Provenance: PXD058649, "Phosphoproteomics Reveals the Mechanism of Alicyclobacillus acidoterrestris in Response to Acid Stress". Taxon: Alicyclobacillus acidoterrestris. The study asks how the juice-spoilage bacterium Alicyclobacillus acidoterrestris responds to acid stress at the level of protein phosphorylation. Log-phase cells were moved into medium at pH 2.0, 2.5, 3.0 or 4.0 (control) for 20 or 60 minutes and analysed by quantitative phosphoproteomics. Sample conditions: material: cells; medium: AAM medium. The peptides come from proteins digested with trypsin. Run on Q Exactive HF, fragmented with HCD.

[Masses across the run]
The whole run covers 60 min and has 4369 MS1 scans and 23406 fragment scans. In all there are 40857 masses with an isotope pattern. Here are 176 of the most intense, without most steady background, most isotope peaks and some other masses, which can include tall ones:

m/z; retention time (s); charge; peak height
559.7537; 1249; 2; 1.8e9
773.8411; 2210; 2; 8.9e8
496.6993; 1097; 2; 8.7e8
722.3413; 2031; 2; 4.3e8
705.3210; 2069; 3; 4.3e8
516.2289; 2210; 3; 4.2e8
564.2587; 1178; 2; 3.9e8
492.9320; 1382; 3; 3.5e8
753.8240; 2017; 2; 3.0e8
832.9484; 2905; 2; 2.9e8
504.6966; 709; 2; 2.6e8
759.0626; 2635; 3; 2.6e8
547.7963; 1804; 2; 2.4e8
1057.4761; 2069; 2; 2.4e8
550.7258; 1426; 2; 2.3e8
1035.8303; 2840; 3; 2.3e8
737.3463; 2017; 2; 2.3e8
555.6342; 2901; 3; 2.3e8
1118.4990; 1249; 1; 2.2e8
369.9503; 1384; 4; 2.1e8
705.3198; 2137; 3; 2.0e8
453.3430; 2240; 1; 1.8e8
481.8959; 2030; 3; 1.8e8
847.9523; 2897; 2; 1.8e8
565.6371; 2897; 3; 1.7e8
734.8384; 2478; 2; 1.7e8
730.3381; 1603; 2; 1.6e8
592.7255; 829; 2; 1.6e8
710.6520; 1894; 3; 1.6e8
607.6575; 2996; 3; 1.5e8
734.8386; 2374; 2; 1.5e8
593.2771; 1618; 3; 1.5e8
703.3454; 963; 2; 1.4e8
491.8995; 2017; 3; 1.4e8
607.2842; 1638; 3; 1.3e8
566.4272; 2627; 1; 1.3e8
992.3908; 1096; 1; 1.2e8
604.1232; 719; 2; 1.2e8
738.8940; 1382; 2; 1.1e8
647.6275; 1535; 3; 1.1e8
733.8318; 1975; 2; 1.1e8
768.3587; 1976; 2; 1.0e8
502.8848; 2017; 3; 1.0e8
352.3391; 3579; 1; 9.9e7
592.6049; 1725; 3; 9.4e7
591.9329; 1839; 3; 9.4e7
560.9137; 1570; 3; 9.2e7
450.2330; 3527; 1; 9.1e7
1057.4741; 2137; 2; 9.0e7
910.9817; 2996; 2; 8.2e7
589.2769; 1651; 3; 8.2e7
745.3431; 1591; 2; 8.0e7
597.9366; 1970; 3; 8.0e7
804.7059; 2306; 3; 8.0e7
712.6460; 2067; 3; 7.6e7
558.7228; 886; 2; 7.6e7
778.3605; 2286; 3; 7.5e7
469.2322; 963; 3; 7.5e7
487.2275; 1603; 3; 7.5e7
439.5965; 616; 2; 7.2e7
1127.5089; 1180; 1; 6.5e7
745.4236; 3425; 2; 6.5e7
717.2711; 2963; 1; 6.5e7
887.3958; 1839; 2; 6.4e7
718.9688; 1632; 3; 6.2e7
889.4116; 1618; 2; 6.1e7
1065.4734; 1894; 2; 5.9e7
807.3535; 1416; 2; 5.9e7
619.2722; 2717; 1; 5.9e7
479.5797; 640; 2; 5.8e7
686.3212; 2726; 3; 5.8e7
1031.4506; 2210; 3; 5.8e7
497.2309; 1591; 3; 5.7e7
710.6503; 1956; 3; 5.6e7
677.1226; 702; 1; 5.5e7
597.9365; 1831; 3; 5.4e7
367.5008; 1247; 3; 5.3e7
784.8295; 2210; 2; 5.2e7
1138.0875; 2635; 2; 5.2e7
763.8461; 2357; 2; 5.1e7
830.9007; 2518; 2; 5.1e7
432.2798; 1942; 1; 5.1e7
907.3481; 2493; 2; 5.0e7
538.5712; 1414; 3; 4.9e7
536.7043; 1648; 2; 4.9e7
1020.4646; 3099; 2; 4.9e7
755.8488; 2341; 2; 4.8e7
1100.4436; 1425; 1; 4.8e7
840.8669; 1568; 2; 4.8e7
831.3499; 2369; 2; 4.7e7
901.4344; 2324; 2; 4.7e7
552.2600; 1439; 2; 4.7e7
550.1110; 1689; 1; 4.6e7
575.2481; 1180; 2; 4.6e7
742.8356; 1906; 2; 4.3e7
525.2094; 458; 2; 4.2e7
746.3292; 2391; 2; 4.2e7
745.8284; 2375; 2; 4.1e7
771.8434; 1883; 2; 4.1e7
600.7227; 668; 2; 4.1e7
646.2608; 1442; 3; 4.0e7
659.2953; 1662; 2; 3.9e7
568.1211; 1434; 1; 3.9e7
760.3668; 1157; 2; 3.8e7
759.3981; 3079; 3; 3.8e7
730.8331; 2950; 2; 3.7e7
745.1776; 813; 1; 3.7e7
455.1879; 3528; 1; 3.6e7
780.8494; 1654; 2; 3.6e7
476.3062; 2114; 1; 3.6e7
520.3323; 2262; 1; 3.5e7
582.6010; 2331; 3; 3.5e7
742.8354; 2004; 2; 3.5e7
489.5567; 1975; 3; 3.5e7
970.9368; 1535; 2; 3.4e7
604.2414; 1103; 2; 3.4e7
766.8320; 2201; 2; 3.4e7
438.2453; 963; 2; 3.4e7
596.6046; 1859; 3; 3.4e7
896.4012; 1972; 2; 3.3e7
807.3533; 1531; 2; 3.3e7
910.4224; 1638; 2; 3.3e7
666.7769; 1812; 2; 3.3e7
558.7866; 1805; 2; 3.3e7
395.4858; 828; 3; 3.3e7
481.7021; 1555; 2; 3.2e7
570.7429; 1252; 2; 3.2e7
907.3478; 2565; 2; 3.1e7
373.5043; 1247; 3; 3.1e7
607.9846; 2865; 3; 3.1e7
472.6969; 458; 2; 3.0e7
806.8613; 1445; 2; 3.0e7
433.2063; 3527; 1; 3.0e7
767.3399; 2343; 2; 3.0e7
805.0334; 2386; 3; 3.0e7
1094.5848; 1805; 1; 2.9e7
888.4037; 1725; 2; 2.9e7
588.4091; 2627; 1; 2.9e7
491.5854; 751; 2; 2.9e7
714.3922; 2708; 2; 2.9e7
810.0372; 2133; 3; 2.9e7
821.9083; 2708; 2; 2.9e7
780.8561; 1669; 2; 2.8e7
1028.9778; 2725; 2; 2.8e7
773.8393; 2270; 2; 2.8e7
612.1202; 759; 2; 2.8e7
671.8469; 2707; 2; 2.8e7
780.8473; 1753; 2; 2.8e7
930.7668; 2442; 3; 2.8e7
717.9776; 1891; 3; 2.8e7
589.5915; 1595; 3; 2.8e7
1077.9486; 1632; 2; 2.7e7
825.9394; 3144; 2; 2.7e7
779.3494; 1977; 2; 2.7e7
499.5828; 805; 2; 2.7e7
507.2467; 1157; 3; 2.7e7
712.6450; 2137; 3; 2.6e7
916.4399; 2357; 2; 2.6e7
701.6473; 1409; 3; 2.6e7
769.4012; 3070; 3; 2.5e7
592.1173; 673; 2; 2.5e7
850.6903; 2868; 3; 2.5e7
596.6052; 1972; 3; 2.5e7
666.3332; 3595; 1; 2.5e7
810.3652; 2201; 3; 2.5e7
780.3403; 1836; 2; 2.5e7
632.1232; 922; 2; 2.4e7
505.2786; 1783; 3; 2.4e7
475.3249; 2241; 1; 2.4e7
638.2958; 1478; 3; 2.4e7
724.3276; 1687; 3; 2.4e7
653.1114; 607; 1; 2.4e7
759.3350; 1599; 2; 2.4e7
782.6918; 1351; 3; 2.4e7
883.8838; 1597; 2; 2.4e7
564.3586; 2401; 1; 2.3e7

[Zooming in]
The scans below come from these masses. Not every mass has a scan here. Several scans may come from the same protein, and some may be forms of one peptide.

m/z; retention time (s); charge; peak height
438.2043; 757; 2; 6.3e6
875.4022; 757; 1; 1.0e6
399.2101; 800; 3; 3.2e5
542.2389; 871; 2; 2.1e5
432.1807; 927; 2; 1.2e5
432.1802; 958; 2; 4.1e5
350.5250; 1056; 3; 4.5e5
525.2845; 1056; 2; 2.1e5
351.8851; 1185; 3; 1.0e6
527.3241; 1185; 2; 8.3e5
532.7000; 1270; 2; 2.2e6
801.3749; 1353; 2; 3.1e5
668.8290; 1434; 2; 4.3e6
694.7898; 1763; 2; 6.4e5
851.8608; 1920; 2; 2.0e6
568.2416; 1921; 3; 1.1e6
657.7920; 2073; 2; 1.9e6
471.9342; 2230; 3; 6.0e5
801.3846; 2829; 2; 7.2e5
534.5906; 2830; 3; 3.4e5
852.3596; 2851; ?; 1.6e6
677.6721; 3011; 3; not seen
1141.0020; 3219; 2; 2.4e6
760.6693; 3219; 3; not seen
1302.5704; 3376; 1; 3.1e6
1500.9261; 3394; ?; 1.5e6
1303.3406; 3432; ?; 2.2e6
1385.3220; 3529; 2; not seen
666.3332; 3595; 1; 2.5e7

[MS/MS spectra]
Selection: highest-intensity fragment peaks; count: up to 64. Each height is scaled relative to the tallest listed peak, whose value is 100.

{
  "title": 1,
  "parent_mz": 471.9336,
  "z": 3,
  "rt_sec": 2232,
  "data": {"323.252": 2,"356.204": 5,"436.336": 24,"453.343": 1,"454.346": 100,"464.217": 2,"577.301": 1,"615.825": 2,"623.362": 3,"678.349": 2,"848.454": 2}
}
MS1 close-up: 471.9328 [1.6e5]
Ranking: {"ARQPLGLTIDMAK": "very likely"}
Source protein: Adenosyl-hopene transferase HpnH (hpnH, A0A9E6ZJS2)
Marked peaks:
b3 356.204
y4 464.217
y5 577.301
b6 623.362
y6 678.349
y8 848.454

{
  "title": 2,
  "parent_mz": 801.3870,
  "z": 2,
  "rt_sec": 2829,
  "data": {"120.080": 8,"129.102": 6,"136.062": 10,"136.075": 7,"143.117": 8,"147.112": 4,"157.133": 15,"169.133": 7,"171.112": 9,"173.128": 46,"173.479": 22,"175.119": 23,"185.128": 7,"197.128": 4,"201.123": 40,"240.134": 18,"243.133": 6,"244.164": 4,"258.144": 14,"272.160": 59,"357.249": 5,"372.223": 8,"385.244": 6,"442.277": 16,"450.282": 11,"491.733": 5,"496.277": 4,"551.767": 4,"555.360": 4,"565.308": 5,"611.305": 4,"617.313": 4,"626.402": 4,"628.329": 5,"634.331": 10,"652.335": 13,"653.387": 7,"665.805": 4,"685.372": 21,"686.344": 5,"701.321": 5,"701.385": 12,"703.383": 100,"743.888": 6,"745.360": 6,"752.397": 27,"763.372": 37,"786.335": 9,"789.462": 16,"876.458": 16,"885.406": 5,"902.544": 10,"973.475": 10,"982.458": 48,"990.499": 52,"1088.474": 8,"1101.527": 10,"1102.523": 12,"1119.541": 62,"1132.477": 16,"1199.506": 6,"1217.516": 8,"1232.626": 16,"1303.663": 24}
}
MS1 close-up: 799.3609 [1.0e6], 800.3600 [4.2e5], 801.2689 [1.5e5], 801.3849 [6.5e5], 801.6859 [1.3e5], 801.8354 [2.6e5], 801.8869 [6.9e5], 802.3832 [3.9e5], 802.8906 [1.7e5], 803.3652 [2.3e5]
Ranking: {"SIAIENIES[Phospho]DFKR": "very likely"}
Source protein: Uncharacterized protein (K1I37_21285, T0BTL8)
Marked peaks:
imm. F 120.080
internal-IA-CO 157.133
a2 173.128
y1 175.119
internal-IA 185.128
b2 201.123
internal-IE 243.133
a3 244.164
b3 272.160
a4 357.249
b4 385.244
y3 450.282
b5-H2O 496.277
y4 565.308
b6-NH3 611.305
b6 628.329
y5-H3PO4 634.331
y11-H3PO4^2 652.335
y10^2 665.805
y11^2 701.321
precursor-H3PO4^2 752.397
y6-H3PO4 763.372
y7-H3PO4 876.458
y8-H3PO4 990.499
y8 1088.474
y9-H3PO4 1119.541
y9-H2O 1199.506
y9 1217.516
y10-H3PO4 1232.626
y11-H3PO4 1303.663

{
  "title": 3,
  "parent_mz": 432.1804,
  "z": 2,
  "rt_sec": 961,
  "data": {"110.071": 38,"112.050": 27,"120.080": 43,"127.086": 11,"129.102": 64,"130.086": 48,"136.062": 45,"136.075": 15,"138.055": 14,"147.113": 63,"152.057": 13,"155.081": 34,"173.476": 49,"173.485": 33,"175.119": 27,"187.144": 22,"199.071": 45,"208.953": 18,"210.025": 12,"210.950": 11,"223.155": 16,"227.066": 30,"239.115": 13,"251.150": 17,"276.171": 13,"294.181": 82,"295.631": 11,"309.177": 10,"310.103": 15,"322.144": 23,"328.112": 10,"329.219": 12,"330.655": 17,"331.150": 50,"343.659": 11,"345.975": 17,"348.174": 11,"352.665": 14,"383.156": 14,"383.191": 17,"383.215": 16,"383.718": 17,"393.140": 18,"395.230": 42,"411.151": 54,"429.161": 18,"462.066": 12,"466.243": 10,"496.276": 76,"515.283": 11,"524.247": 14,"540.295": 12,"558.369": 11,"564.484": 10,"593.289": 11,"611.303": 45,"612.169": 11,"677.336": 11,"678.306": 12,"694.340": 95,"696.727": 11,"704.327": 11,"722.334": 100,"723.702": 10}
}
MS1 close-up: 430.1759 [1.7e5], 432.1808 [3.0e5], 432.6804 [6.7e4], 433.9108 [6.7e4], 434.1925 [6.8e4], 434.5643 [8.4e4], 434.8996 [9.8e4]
Ranking: {"AT[Phospho]DTTFK": "near certain"}
Source protein: Citrate synthase (K1I37_17020, T0D0N1)
Marked peaks:
imm. F 120.080
y1-H2O 129.102
y1-NH3 130.086
y1 147.113
b2-H3PO4 155.081
y2-H2O 276.171
y2 294.181
precursor-H3PO4^2 383.191
y3 395.230
y4 496.276
y5-H2O 593.289
y5 611.303
y6-H3PO4 694.340

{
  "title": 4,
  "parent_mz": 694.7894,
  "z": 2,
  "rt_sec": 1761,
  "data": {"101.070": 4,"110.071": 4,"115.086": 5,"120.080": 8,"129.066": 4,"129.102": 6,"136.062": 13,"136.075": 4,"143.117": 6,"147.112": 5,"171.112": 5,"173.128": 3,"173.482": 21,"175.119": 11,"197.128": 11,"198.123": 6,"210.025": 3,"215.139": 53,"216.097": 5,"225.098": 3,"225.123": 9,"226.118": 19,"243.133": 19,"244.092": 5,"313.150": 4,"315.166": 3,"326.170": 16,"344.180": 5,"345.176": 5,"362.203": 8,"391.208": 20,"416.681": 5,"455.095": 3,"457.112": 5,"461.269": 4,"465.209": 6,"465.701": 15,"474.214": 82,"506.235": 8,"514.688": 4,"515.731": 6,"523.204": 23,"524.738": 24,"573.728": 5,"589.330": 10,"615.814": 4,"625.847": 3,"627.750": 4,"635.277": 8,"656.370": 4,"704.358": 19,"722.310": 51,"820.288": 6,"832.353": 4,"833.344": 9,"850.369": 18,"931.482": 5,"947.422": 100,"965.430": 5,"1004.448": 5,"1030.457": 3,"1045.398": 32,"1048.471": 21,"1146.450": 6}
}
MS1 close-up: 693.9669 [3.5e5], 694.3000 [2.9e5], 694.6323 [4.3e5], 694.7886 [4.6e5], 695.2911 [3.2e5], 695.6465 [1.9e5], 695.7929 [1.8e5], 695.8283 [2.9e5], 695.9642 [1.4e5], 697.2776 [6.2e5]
Ranking: {"EITPQSEDFS[Phospho]R": "near certain"}
Source protein: Proline--tRNA ligase (proS, T0BTV5)
Marked peaks:
imm. Q 101.070
imm. F 120.080
y1 175.119
internal-PQ-CO 198.123
a2 215.139
internal-QS 216.097
b2-H2O 225.123
internal-PQ 226.118
b2 243.133
internal-PQS 313.150
b3-H2O 326.170
b3 344.180
y3-H3PO4 391.208
y8-H3PO4^2 474.214
y4-H3PO4 506.235
y8-NH3^2 514.688
y8^2 523.204
y9-H3PO4^2 524.738
y9^2 573.728
y5-H3PO4 635.277
y6-H3PO4 722.310
y6 820.288
y7-H3PO4 850.369
y8-H3PO4 947.422
y8 1045.398
y9-H3PO4 1048.471
y9 1146.450

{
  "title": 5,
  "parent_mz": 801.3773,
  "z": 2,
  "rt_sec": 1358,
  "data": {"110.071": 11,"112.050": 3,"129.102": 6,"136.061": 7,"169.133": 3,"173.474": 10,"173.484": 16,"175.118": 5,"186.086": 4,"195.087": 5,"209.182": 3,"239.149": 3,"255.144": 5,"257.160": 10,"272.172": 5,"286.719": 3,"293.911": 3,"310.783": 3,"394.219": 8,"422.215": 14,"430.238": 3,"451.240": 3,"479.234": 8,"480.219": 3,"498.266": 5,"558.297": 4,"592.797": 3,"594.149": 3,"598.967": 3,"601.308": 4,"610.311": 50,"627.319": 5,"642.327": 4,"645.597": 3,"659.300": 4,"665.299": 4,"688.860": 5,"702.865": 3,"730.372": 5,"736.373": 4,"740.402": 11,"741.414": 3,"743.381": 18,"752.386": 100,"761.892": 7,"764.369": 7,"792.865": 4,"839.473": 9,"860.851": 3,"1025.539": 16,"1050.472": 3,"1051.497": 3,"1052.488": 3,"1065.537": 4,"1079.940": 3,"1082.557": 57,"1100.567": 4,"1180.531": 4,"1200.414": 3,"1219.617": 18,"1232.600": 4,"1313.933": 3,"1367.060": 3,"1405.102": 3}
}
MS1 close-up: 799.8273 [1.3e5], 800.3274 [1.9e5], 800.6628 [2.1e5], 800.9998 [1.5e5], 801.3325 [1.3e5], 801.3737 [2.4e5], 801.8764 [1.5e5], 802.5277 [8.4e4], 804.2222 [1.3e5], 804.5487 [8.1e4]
Ranking: {"GAGVHGGEVIS[Phospho]QGTPR": "near certain"}
Source protein: UvrABC system protein A (uvrA, T0BR08)
Marked peaks:
imm. H 110.071
y1 175.118
b3 186.086
internal-HG 195.087
y2-NH3 255.144
y2 272.172
a5 394.219
b5 422.215
y4 430.238
a6 451.240
b6 479.234
y5 558.297
y12-H3PO4^2 610.311
y6-H3PO4 627.319
y12^2 659.300
b8 665.299
a9 736.373
y7-H3PO4 740.402
precursor-H3PO4^2 752.386
b9 764.369
precursor-NH3^2 792.865
y8-H3PO4 839.473
y10-H3PO4 1025.539
y11-H3PO4 1082.557
y11 1180.531
y12-H3PO4 1219.617
b14-H3PO4 1232.600

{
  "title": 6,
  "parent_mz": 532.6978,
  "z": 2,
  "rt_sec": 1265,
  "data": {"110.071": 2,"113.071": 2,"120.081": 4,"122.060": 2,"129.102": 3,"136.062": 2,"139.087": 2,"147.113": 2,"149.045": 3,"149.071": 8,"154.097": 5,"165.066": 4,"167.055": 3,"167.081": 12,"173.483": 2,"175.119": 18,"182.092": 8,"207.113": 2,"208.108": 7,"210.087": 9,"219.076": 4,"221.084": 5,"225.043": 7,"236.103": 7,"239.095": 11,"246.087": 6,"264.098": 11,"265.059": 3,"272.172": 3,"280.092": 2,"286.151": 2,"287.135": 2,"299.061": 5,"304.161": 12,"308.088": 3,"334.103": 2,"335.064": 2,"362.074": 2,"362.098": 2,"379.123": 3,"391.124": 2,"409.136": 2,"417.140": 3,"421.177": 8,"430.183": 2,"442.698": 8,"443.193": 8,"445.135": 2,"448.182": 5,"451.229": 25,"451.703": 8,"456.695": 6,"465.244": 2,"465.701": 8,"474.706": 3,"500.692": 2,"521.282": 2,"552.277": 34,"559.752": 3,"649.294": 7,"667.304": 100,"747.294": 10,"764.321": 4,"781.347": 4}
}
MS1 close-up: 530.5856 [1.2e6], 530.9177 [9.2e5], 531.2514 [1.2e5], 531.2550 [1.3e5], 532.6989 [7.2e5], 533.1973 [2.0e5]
Ranking: no peptide assigned

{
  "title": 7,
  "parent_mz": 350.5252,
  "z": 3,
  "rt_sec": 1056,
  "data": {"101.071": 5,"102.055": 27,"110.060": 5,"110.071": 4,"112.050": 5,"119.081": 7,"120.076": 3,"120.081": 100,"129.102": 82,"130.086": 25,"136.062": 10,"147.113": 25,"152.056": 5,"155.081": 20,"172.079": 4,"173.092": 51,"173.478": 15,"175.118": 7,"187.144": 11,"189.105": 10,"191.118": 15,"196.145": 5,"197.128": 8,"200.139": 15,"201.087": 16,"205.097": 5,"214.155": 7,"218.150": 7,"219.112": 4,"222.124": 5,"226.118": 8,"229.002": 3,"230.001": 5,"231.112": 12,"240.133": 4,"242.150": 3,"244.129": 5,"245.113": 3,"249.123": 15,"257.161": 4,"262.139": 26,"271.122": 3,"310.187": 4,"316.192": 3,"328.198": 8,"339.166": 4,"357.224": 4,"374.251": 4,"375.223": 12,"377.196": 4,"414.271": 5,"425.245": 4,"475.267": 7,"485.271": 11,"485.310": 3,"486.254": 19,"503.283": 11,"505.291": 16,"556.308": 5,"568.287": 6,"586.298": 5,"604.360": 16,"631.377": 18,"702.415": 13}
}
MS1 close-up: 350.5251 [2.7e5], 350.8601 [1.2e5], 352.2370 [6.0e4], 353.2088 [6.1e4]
Ranking: {"AEFAKQIDK": "near certain"}
Source protein: Serine hydroxymethyltransferase (glyA, T0BXJ0)
Marked peaks:
imm. Q 101.071
imm. E 102.055
imm. F 120.081
y1-H2O 129.102
y1-NH3 130.086
y1 147.113
a2 173.092
internal-FA-CO 191.118
internal-AK 200.139
b2 201.087
internal-QI-CO 214.155
internal-FA 219.112
internal-QI 242.150
y2-H2O 244.129
y2-NH3 245.113
internal-KQ 257.161
y2 262.139
y5^2 316.192
internal-AKQ 328.198
y3 375.223
y7^2 425.245
internal-FAKQ 475.267
y4-H2O 485.271
y4-NH3 486.254
y4 503.283
y5 631.377
y6 702.415

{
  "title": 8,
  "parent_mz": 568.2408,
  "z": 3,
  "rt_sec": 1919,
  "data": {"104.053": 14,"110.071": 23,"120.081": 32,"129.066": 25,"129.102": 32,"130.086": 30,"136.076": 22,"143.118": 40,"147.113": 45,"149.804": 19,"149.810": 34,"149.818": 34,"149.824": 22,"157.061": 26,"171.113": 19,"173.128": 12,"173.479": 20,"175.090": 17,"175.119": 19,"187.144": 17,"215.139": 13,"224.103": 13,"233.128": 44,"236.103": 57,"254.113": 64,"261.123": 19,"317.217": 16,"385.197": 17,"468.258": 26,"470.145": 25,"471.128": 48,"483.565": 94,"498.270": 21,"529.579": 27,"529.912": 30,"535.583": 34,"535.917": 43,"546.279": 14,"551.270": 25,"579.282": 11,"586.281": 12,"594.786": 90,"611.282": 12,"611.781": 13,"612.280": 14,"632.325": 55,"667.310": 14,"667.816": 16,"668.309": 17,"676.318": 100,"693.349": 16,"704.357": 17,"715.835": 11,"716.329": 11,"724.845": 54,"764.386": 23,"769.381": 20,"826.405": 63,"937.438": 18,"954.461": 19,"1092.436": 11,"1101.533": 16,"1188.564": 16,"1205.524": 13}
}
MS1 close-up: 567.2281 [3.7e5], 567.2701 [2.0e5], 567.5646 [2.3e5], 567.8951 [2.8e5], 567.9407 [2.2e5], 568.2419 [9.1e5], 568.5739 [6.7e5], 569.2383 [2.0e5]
Ranking: {"SS[Phospho]PYSFQGHGEEGLK": "likely", "S[Phospho]SPYSFQGHGEEGLK": "long shot"}
Source protein: 3-deoxy-7-phosphoheptulonate synthase (aroF, T0DMT8)
Marked peaks under the best match:
imm. H 110.071
imm. F 120.081
y1-H2O 129.102
y1-NH3 130.086
imm. Y 136.076
internal-GL-CO 143.118
y1 147.113
b2-H3PO4 157.061
internal-GL 171.113
internal-PY-CO 233.128
b3-H3PO4 254.113
internal-PY 261.123
y3 317.217
y7^2 385.197
y13^3 483.565
precursor-H3PO4^3 535.583
precursor-H3PO4^3+i 535.917
y10^2 551.270
y11^2 594.786
y6 632.325
y12-H2O^2 667.310
y12-H2O^2+i 667.816
y12^2 676.318
y13-H2O^2 715.835
y13-NH3^2 716.329
y13^2 724.845
y7 769.381
y8 826.405
y9-NH3 937.438
y9 954.461
y10 1101.533
y11 1188.564

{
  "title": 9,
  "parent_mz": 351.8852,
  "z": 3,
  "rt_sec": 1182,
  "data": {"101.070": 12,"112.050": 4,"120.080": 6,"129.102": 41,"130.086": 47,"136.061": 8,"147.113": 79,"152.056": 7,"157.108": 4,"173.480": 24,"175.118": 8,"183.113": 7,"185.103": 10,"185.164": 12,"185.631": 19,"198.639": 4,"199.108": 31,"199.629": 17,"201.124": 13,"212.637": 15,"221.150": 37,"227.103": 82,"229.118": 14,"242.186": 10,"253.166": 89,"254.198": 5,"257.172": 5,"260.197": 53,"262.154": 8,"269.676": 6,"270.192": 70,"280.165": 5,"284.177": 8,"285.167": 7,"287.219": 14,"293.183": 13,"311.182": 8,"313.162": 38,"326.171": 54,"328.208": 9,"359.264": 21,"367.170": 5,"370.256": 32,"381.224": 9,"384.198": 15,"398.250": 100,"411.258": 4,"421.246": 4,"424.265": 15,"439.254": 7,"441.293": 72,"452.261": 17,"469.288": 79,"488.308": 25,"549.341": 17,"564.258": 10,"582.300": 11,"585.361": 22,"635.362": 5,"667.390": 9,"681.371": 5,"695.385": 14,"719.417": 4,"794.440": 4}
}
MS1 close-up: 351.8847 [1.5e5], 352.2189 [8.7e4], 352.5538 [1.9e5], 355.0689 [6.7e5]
Ranking: {"IRQAPEVLK": "near certain"}
Source protein: Adenosyl-hopene transferase HpnH (hpnH, A0A9E6ZJS2)
Marked peaks:
imm. Q 101.070
y1-H2O 129.102
y1-NH3 130.086
y1 147.113
internal-PE-CO 199.108
b3^2 199.629
internal-EV-CO 201.124
internal-PE 227.103
internal-EV 229.118
y2-H2O 242.186
b2-NH3 253.166
internal-RQ-CO 257.172
y2 260.197
b2 270.192
y5-H2O^2 284.177
internal-RQ 285.167
y5^2 293.183
internal-PEV 326.171
y3 359.264
a3 370.256
b3-NH3 381.224
b3 398.250
internal-PEVL 439.254
a4 441.293
b4-NH3 452.261
b4 469.288
y4 488.308
y5 585.361
a6 667.390
b6 695.385

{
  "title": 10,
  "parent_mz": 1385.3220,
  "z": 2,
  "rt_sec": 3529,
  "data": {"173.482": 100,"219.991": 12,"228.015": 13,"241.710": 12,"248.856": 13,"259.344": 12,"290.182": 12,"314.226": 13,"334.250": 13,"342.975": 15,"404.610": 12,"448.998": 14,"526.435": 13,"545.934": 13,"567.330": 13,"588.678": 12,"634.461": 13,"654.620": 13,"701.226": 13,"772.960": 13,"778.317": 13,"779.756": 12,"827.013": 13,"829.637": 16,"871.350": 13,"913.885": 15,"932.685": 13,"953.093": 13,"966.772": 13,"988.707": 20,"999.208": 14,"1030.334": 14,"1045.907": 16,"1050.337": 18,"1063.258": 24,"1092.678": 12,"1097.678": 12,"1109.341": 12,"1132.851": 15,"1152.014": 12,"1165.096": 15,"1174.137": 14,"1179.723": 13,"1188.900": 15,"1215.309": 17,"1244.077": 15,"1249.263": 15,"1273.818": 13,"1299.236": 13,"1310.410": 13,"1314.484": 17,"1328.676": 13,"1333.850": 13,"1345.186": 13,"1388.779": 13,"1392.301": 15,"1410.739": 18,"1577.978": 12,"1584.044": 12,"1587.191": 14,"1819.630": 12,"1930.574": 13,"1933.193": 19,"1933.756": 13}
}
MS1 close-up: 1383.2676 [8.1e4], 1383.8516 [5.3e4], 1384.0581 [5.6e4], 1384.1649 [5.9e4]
Ranking: not identified

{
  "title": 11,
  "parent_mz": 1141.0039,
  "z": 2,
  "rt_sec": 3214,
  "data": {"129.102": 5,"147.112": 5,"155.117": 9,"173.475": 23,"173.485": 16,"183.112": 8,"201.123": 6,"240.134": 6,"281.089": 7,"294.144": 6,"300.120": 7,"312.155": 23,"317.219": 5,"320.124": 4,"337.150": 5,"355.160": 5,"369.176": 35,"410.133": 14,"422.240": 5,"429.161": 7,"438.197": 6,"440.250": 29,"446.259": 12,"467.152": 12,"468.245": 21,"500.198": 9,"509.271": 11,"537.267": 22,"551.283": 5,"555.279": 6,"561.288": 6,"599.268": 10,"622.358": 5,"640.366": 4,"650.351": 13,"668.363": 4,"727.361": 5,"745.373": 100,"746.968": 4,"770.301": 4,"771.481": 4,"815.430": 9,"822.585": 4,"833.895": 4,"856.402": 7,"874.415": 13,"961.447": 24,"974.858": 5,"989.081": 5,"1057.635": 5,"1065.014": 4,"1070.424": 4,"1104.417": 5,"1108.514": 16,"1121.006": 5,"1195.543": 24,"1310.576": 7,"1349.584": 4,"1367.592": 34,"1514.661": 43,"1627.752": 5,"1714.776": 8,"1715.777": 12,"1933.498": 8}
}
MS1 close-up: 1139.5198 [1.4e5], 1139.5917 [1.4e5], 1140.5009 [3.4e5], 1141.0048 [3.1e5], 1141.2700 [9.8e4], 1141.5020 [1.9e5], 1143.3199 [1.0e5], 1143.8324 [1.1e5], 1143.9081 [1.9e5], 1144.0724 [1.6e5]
Ranking: {"S[Phospho]LEGVSIFGDSFSEPSDEAVK with an M+1 precursor": "near certain"}
Source protein: Uncharacterized protein (K1I37_21285, T0BTL8)
Marked peaks:
y1-H2O 129.102
y1 147.112
b2-H3PO4 183.112
internal-SI 201.123
b2 281.089
internal-PSD 300.120
b3-H3PO4 312.155
y3 317.219
internal-FGD 320.124
b4-H3PO4 369.176
b3 410.133
internal-EPSD 429.161
y4 446.259
b4 467.152
b5-H3PO4 468.245
internal-PSDEA 500.198
b6-H3PO4 555.279
y5 561.288
internal-PSDEAV 599.268
b7-H3PO4 668.363
y7-H2O 727.361
y7 745.373
b8-H3PO4 815.430
y8-H2O 856.402
y8 874.415
y9 961.447
y10 1108.514
y11 1195.543
y12 1310.576
y13-H2O 1349.584
y13 1367.592
y14 1514.661
y15 1627.752
y16 1714.776
y16+i 1715.777

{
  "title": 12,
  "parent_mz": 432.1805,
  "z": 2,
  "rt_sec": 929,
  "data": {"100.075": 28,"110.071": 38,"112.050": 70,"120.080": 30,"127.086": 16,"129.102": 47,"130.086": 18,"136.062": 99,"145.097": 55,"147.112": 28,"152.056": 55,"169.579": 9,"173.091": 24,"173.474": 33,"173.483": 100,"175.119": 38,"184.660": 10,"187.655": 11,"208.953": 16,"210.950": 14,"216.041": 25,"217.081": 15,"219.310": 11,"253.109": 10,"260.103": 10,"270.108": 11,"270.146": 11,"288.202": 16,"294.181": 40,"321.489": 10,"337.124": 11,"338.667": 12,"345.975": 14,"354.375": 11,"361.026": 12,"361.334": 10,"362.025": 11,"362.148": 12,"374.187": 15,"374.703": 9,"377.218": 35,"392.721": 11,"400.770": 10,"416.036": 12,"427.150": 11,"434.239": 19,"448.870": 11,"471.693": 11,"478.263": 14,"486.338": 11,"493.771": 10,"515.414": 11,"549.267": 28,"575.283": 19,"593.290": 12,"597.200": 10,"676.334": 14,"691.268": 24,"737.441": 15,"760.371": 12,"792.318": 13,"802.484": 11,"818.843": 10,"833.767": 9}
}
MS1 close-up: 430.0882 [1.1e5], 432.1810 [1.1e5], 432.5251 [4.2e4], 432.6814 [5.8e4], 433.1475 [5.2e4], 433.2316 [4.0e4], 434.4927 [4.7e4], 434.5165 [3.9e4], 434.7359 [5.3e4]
Ranking: {"ATDTT[Phospho]FK": "likely", "ATDT[Phospho]TFK": "long shot"}
Source protein: Citrate synthase (K1I37_17020, T0D0N1)
Marked peaks under the best match:
imm. F 120.080
y1-H2O 129.102
y1-NH3 130.086
a2 145.097
y1 147.112
b2 173.091
b3-H2O 270.108
y2 294.181
y3-H3PO4 377.218
y4-H3PO4 478.263
y5-H3PO4 593.290
y5 691.268
y6 792.318

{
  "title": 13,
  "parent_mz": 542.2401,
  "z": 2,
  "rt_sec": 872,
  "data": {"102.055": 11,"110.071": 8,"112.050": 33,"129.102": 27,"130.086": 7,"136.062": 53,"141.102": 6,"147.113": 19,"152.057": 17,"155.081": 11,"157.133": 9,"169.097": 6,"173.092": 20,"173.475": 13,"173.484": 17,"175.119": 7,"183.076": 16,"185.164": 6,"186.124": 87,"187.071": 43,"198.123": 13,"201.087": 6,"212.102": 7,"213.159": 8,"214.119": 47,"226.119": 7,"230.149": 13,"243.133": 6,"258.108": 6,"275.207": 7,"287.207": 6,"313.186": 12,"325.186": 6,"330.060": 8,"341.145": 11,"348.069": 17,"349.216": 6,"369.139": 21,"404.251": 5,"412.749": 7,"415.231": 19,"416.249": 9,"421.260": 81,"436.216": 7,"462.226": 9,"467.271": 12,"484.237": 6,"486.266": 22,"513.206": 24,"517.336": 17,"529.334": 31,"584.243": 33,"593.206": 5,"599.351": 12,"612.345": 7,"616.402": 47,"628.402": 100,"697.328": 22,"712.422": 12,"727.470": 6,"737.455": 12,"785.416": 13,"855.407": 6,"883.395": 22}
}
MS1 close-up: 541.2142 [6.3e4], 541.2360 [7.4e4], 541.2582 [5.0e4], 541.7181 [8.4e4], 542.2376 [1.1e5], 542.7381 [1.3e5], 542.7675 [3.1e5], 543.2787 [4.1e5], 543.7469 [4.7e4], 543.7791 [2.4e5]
Ranking: {"EAGELAGQT[Phospho]K": "near certain"}
Source protein: Citrate synthase (K1I37_17020, T0D0N1)
Marked peaks:
a1 102.055
y1-H2O 129.102
y1-NH3 130.086
y1 147.113
a2 173.092
b2-H2O 183.076
b2 201.087
y2-H3PO4 230.149
b3 258.108
b4-H2O 369.139
y4-H3PO4 415.231
y5-H3PO4 486.266
y4 513.206
y5 584.243
y6-H3PO4 599.351
y6 697.328
y8-H3PO4 785.416
y8 883.395

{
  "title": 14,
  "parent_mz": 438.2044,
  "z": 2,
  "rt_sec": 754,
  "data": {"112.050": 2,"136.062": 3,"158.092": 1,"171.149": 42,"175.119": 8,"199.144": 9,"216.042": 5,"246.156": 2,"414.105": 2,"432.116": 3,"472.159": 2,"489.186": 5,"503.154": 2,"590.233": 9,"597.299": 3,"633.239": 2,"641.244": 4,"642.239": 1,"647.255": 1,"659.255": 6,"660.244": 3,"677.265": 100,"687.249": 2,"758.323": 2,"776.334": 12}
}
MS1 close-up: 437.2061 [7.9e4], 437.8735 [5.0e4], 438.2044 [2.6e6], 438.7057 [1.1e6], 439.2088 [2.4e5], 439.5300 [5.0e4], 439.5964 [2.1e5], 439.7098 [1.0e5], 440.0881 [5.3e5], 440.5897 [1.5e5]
Ranking: {"VVSTY[Phospho]AR": "near certain"}
Source protein: Uncharacterized protein (K1I37_21285, T0BTL8)
Marked peaks:
y1-NH3 158.092
a2 171.149
y1 175.119
b2 199.144
imm. Y(ph) 216.042
y2 246.156
internal-STY[Phospho]-H2O 414.105
internal-STY[Phospho] 432.116
y3-NH3 472.159
y3 489.186
internal-STY[Phospho]A 503.154
y4 590.233
y5-H2O 659.255
y5-NH3 660.244
y5 677.265
y6-H2O 758.323
y6 776.334

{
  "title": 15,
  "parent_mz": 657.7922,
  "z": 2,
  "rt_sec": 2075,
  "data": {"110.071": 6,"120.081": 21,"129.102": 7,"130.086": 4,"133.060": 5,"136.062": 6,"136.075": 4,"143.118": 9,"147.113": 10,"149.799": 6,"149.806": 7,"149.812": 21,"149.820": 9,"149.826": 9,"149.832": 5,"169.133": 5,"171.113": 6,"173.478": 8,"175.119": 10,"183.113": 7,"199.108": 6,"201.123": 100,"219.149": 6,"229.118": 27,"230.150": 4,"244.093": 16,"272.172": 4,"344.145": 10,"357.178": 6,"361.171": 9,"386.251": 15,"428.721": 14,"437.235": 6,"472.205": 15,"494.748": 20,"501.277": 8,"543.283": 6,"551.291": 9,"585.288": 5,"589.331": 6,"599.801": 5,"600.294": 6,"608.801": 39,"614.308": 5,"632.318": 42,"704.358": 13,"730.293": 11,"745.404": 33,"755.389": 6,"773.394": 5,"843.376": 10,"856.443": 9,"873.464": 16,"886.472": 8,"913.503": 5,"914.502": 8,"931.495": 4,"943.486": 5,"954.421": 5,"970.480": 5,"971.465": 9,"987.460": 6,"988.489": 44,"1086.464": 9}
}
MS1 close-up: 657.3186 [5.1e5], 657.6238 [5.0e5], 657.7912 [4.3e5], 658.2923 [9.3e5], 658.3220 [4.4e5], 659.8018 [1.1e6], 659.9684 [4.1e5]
Ranking: {"DIDQLMDRT[Phospho]K": "near certain"}
Source protein: Protoheme IX farnesyltransferase (cyoE, T0BSY4)
Marked peaks:
y1-H2O 129.102
y1-NH3 130.086
y1 147.113
a2 201.123
b2 229.118
y2-H3PO4 230.150
internal-DQ 244.093
b3 344.145
internal-IDQ 357.178
y3-H3PO4 386.251
y7-H3PO4^2 437.235
b4 472.205
y8-H3PO4^2 494.748
y4-H3PO4 501.277
y9-H3PO4^2 551.291
b5 585.288
precursor-H3PO4^2 608.801
y5-H3PO4 632.318
y5 730.293
y6-H3PO4 745.404
y6 843.376
y7-H3PO4 873.464
b8 987.460
y8-H3PO4 988.489
y8 1086.464

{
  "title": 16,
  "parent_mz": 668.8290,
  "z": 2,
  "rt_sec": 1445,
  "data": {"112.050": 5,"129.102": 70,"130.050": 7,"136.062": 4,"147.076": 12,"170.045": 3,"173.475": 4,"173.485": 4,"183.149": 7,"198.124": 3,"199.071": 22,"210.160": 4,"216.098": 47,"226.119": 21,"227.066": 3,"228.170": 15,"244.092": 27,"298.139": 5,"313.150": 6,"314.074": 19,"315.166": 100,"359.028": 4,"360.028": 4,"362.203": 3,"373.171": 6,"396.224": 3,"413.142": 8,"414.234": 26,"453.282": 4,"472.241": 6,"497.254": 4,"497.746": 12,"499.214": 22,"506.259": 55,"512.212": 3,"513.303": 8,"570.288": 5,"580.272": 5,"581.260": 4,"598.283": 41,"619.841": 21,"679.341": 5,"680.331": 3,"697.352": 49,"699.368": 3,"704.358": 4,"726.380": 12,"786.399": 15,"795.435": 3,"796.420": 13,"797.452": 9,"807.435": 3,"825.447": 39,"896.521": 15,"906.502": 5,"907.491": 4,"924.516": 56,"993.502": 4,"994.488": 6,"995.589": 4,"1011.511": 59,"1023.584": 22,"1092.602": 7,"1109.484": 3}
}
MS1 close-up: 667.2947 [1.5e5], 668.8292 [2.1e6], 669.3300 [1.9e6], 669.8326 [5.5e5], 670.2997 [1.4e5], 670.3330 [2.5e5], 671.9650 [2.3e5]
Ranking: {"KVPQSGEVVVS[Phospho]Q": "near certain"}
Source protein: Uncharacterized protein (K1I37_21285, T0BTL8)
Marked peaks:
y1-NH3 130.050
y1 147.076
internal-PQ-CO 198.124
b2-H2O 210.160
y2-H3PO4 216.098
internal-PQ 226.119
b2 228.170
internal-PQS 313.150
y2 314.074
y3-H3PO4 315.166
internal-SGEV 373.171
y3 413.142
y4-H3PO4 414.234
b4 453.282
internal-PQSGE 499.214
y4 512.212
y5-H3PO4 513.303
internal-PQSGEV 598.283
precursor-H3PO4^2 619.841
y7-H3PO4 699.368
b7 726.380
y8-H3PO4 786.399
a8 797.452
b8-H2O 807.435
b8 825.447
a9 896.521
b9-H2O 906.502
b9-NH3 907.491
b9 924.516
a10 995.589
y10-H3PO4 1011.511
b10 1023.584
b11-H3PO4 1092.602
y10 1109.484

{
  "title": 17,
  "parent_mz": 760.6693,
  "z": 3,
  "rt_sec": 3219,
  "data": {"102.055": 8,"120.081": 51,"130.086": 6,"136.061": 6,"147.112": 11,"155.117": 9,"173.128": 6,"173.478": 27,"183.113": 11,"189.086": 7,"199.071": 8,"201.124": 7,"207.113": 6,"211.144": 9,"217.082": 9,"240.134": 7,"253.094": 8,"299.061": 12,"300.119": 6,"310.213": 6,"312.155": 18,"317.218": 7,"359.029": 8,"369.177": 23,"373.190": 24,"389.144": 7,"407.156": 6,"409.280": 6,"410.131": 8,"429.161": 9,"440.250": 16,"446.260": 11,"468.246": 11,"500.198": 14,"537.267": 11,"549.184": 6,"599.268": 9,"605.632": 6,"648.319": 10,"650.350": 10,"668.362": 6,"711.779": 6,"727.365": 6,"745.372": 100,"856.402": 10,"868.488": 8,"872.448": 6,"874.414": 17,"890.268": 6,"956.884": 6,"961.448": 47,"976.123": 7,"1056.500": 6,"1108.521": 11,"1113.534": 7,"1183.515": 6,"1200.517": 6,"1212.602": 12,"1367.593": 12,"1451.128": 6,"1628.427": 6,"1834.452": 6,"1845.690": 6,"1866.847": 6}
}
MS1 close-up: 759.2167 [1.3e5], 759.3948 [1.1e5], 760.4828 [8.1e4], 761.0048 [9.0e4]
Ranking: {"S[Phospho]LEGVSIFGDSFSEPSDEAVK": "very likely"}
Source protein: Uncharacterized protein (K1I37_21285, T0BTL8)
Marked peaks:
imm. E 102.055
imm. F 120.081
y1-NH3 130.086
y1 147.112
internal-SI-CO 173.128
b2-H3PO4 183.113
internal-SE-CO 189.086
internal-SE-H2O 199.071
internal-SI 201.124
internal-SE 217.082
a2 253.094
internal-PSD 300.119
b3-H3PO4 312.155
y3 317.218
b4-H3PO4 369.177
y7^2 373.190
internal-FGDS 407.156
b3 410.131
internal-EPSD 429.161
y4 446.260
b5-H3PO4 468.246
internal-PSDEA 500.198
internal-PSDEAV 599.268
y6 648.319
b7-H3PO4 668.362
y7-H2O 727.365
y7 745.372
y8-H2O 856.402
b9-H3PO4 872.448
y8 874.414
y9 961.448
y10 1108.521
y13 1367.593

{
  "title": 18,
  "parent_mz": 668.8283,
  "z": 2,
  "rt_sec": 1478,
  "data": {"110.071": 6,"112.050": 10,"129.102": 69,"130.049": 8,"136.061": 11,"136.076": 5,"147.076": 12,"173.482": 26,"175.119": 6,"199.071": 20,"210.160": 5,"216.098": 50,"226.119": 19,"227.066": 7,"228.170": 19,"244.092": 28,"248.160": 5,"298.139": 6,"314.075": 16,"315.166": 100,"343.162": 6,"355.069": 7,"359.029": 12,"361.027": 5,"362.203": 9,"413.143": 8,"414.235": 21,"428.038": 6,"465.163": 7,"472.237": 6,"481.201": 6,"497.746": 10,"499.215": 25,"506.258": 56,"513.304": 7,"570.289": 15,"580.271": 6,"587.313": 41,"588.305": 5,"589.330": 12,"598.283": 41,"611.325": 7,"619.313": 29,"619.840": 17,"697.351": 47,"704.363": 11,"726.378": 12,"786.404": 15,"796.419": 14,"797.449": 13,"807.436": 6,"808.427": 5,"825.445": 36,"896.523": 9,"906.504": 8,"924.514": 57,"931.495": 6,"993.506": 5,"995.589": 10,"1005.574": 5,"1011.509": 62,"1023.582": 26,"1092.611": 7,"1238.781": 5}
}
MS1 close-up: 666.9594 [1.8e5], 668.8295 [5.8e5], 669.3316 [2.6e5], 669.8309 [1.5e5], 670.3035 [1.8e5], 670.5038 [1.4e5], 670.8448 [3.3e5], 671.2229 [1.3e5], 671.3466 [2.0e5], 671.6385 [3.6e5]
The same precursor as scan 16. Shared peaks include scan 16's b2, b7, b8, b9, b10, y1, y2 and y3.
Ranking: {"KVPQSGEVVVS[Phospho]Q": "near certain"}
Source protein: Uncharacterized protein (K1I37_21285, T0BTL8)
Marked peaks:
y1-NH3 130.049
y1 147.076
b2-H2O 210.160
y2-H3PO4 216.098
internal-PQ 226.119
b2 228.170
y2 314.075
y3-H3PO4 315.166
y3 413.143
y4-H3PO4 414.235
internal-PQSGE 499.215
y5-H3PO4 513.304
internal-PQSGEV 598.283
precursor-H3PO4^2 619.840
b7 726.378
y8-H3PO4 786.404
a8 797.449
b8-H2O 807.436
b8-NH3 808.427
b8 825.445
a9 896.523
b9-H2O 906.504
b9 924.514
a10 995.589
b10-H2O 1005.574
y10-H3PO4 1011.509
b10 1023.582
b11-H3PO4 1092.611

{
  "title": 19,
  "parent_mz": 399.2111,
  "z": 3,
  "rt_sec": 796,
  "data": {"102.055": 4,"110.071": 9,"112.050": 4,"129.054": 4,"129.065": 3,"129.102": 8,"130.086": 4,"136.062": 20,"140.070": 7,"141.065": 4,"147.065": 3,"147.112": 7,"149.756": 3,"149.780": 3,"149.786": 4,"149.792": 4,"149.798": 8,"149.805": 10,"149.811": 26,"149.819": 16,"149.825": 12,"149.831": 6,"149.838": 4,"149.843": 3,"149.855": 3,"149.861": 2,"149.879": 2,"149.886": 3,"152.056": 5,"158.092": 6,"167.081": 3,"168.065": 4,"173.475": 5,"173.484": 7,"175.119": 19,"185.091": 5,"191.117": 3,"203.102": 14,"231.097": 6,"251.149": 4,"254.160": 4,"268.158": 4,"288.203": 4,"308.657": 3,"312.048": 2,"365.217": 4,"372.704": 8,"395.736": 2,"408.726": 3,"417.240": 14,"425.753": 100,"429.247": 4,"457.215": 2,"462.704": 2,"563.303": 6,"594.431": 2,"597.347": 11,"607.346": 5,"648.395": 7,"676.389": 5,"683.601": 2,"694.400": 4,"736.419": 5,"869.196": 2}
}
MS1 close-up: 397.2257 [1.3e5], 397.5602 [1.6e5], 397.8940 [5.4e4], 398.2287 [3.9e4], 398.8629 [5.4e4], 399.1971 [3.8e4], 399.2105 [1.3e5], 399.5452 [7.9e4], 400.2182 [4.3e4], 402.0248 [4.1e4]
Ranking: {"TEDPRATHLR": "likely"}
Source protein: Citrate synthase (K1I37_17020, T0D0N1), if the peptide is right
Marked peaks:
imm. E 102.055
imm. H 110.071
y1-NH3 158.092
y1 175.119
a2 203.102
b2 231.097
y2 288.203
y7-NH3^2 417.240
y7^2 425.753
internal-PRATH 563.303
y5 597.347
internal-PRATHL 676.389
y6-NH3 736.419

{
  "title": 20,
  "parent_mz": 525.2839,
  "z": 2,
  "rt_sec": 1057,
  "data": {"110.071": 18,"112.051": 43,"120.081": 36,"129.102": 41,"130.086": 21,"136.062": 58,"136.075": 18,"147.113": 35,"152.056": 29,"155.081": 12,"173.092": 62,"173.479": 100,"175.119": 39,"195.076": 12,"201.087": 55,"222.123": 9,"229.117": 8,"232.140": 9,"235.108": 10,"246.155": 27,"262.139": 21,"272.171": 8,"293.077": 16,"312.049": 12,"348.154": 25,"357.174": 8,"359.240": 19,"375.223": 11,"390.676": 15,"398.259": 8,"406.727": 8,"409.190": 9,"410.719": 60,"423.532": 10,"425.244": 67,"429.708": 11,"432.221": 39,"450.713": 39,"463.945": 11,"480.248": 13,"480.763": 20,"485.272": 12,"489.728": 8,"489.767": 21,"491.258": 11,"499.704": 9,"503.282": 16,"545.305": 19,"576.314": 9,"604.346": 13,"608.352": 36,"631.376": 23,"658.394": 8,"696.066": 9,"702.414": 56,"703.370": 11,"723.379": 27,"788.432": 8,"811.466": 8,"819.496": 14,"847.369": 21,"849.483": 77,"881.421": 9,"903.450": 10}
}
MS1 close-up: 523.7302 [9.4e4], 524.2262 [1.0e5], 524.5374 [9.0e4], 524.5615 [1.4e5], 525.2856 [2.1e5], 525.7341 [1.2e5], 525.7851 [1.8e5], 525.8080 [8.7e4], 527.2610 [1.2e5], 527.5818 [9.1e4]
The same neutral mass as scan 7, in a different charge state and at about the same time. The peaks in common include that scan's b2, y1, y2, y3, y4, y5, y6 and y7^2.
Ranking: {"AEFAKQIDK": "near certain"}
Source protein: Serine hydroxymethyltransferase (glyA, T0BXJ0)
Marked peaks:
imm. F 120.081
y1-H2O 129.102
y1-NH3 130.086
y1 147.113
a2 173.092
b2 201.087
y2 262.139
b3 348.154
internal-QID 357.174
y3 375.223
y7^2 425.244
y8-H2O^2 480.763
y4-H2O 485.272
y8^2 489.767
y4 503.282
y5 631.376
y6 702.414
b7 788.432
y7 849.483
b8 903.450

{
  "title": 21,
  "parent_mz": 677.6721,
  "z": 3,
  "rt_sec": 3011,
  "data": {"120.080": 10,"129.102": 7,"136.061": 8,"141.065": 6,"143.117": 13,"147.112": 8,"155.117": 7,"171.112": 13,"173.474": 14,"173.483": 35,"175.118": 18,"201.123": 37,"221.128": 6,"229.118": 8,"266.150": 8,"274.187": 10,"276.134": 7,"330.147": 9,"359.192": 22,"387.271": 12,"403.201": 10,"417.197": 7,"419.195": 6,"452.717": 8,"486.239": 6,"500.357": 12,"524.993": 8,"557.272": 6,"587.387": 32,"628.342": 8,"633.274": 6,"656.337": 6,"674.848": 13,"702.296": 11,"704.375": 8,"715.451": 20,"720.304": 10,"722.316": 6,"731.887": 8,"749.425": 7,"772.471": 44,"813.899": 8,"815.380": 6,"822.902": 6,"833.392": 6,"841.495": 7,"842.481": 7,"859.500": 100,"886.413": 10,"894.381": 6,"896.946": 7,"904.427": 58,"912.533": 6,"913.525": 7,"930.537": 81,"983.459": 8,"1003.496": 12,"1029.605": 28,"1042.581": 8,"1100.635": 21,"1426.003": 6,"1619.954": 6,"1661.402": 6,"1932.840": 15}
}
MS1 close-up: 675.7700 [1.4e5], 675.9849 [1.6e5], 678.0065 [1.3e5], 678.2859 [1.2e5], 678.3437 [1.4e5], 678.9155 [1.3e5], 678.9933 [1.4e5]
Ranking: {"S[Phospho]IM[Oxidation]GVM[Oxidation]SLAVASGQSIIVR": "toss-up", "SIM[Oxidation]GVM[Oxidation]S[Phospho]LAVASGQSIIVR": "toss-up"}
Source protein: HPr family phosphocarrier protein (K1I37_04520, T0BQG3)
Marked peaks under the best match:
internal-AV-CO 143.117
internal-AV 171.112
y1 175.118
internal-SL 201.123
y2 274.187
b3-H3PO4 330.147
y3 387.271
internal-M[Oxidation]SLA 419.195
b5-H3PO4 486.239
y4 500.357
y5 587.387
b6-H3PO4 633.274
precursor-CH4SO^3 656.337
y6 715.451
b7-H3PO4 720.304
y7 772.471
b8-H3PO4 833.392
y8-H2O 841.495
y8-NH3 842.481
y8 859.500
b9-H3PO4 904.427
y9-H2O 912.533
y9 930.537
b10-H3PO4 1003.496
y10 1029.605
y11 1100.635

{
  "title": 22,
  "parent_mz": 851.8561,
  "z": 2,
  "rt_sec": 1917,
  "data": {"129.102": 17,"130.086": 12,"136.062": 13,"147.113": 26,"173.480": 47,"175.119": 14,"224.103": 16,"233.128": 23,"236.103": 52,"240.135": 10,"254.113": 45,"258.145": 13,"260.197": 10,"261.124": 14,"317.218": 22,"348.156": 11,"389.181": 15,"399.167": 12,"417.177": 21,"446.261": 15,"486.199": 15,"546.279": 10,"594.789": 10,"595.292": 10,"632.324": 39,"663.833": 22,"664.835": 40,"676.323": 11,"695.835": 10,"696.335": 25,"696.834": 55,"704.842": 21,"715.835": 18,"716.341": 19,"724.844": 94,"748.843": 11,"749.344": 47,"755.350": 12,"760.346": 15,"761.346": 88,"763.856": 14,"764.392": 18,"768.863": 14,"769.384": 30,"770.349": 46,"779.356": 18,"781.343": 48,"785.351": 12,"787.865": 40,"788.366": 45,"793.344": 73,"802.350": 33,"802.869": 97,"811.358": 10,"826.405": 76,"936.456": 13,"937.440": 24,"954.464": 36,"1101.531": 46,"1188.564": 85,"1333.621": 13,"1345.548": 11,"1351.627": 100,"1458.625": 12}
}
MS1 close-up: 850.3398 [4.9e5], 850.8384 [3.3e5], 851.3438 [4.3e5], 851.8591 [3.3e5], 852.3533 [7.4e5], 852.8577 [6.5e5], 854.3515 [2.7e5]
Ranking: {"SS[Phospho]PYSFQGHGEEGLK": "very likely"}
Source protein: 3-deoxy-7-phosphoheptulonate synthase (aroF, T0DMT8)
Marked peaks:
y1-H2O 129.102
y1-NH3 130.086
y1 147.113
internal-PY-CO 233.128
b3-H3PO4 254.113
y2 260.197
internal-PY 261.124
y3 317.218
internal-PYS 348.156
b4-H3PO4 417.177
y4 446.261
y11^2 594.789
y11^2+i 595.292
y6 632.324
y12^2 676.323
y13-H2O^2 715.835
y13-H2O^2+i 716.341
y13^2 724.844
y7 769.384
precursor-H3PO4^2 802.869
y8 826.405
y9-H2O 936.456
y9-NH3 937.440
y9 954.464
y10 1101.531
y11 1188.564
y12-H2O 1333.621
b13-H3PO4 1345.548
y12 1351.627
b14-H3PO4 1458.625

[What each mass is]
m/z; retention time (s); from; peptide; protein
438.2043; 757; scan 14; VVSTY[Phospho]AR; Uncharacterized protein (T0BTL8)
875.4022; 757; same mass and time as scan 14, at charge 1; VVSTY[Phospho]AR; Uncharacterized protein (T0BTL8)
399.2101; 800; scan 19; TEDPRATHLR (uncertain); Citrate synthase (T0D0N1), if the peptide is right
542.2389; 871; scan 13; EAGELAGQT[Phospho]K; Citrate synthase (T0D0N1)
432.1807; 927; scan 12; ATDTT[Phospho]FK (site uncertain); Citrate synthase (T0D0N1)
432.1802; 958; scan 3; AT[Phospho]DTTFK; Citrate synthase (T0D0N1)
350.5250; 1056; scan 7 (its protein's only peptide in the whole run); AEFAKQIDK; glyA (rests on one peptide)
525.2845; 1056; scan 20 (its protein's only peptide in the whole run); AEFAKQIDK; glyA (rests on one peptide)
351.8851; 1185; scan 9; IRQAPEVLK; hpnH
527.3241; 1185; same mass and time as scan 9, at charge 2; IRQAPEVLK; hpnH
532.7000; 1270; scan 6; unknown; -
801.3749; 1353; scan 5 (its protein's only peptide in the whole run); GAGVHGGEVIS[Phospho]QGTPR; uvrA (rests on one peptide)
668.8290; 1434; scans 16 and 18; KVPQSGEVVVS[Phospho]Q; Uncharacterized protein (T0BTL8)
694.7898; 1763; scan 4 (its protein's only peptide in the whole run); EITPQSEDFS[Phospho]R; proS (rests on one peptide)
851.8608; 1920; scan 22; SS[Phospho]PYSFQGHGEEGLK; aroF
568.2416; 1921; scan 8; SS[Phospho]PYSFQGHGEEGLK (site uncertain); aroF
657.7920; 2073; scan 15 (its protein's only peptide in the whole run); DIDQLMDRT[Phospho]K; cyoE (rests on one peptide)
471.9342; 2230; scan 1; ARQPLGLTIDMAK; hpnH
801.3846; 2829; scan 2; SIAIENIES[Phospho]DFKR; Uncharacterized protein (T0BTL8)
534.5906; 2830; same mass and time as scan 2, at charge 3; SIAIENIES[Phospho]DFKR; Uncharacterized protein (T0BTL8)
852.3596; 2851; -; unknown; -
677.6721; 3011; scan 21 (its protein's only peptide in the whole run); S[Phospho]IM[Oxidation]GVM[Oxidation]SLAVASGQSIIVR (site uncertain); HPr family phosphocarrier protein (T0BQG3) (rests on one peptide)
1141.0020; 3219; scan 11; S[Phospho]LEGVSIFGDSFSEPSDEAVK with an M+1 precursor; Uncharacterized protein (T0BTL8)
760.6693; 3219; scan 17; S[Phospho]LEGVSIFGDSFSEPSDEAVK; Uncharacterized protein (T0BTL8)
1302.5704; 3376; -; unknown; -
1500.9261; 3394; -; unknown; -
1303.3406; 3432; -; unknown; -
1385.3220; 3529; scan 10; unknown; -
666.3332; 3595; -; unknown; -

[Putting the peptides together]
- Scans 1 and 9: 2 peptides of Adenosyl-hopene transferase HpnH (hpnH, A0A9E6ZJS2). These scans cover residues 2-14 and 49-57 of its 336 residues.
- Scans 2, 11, 14, 16, 17 and 18: 4 peptides of Uncharacterized protein (K1I37_21285, T0BTL8). These scans cover residues 74-86, 175-195 and 218-236 of its 236 residues.
- Scans 3, 12 and 13: 2 peptides of Citrate synthase (K1I37_17020, T0D0N1). These scans cover residues 2-8 and 282-291 of its 377 residues. Scan 19 may belong here too.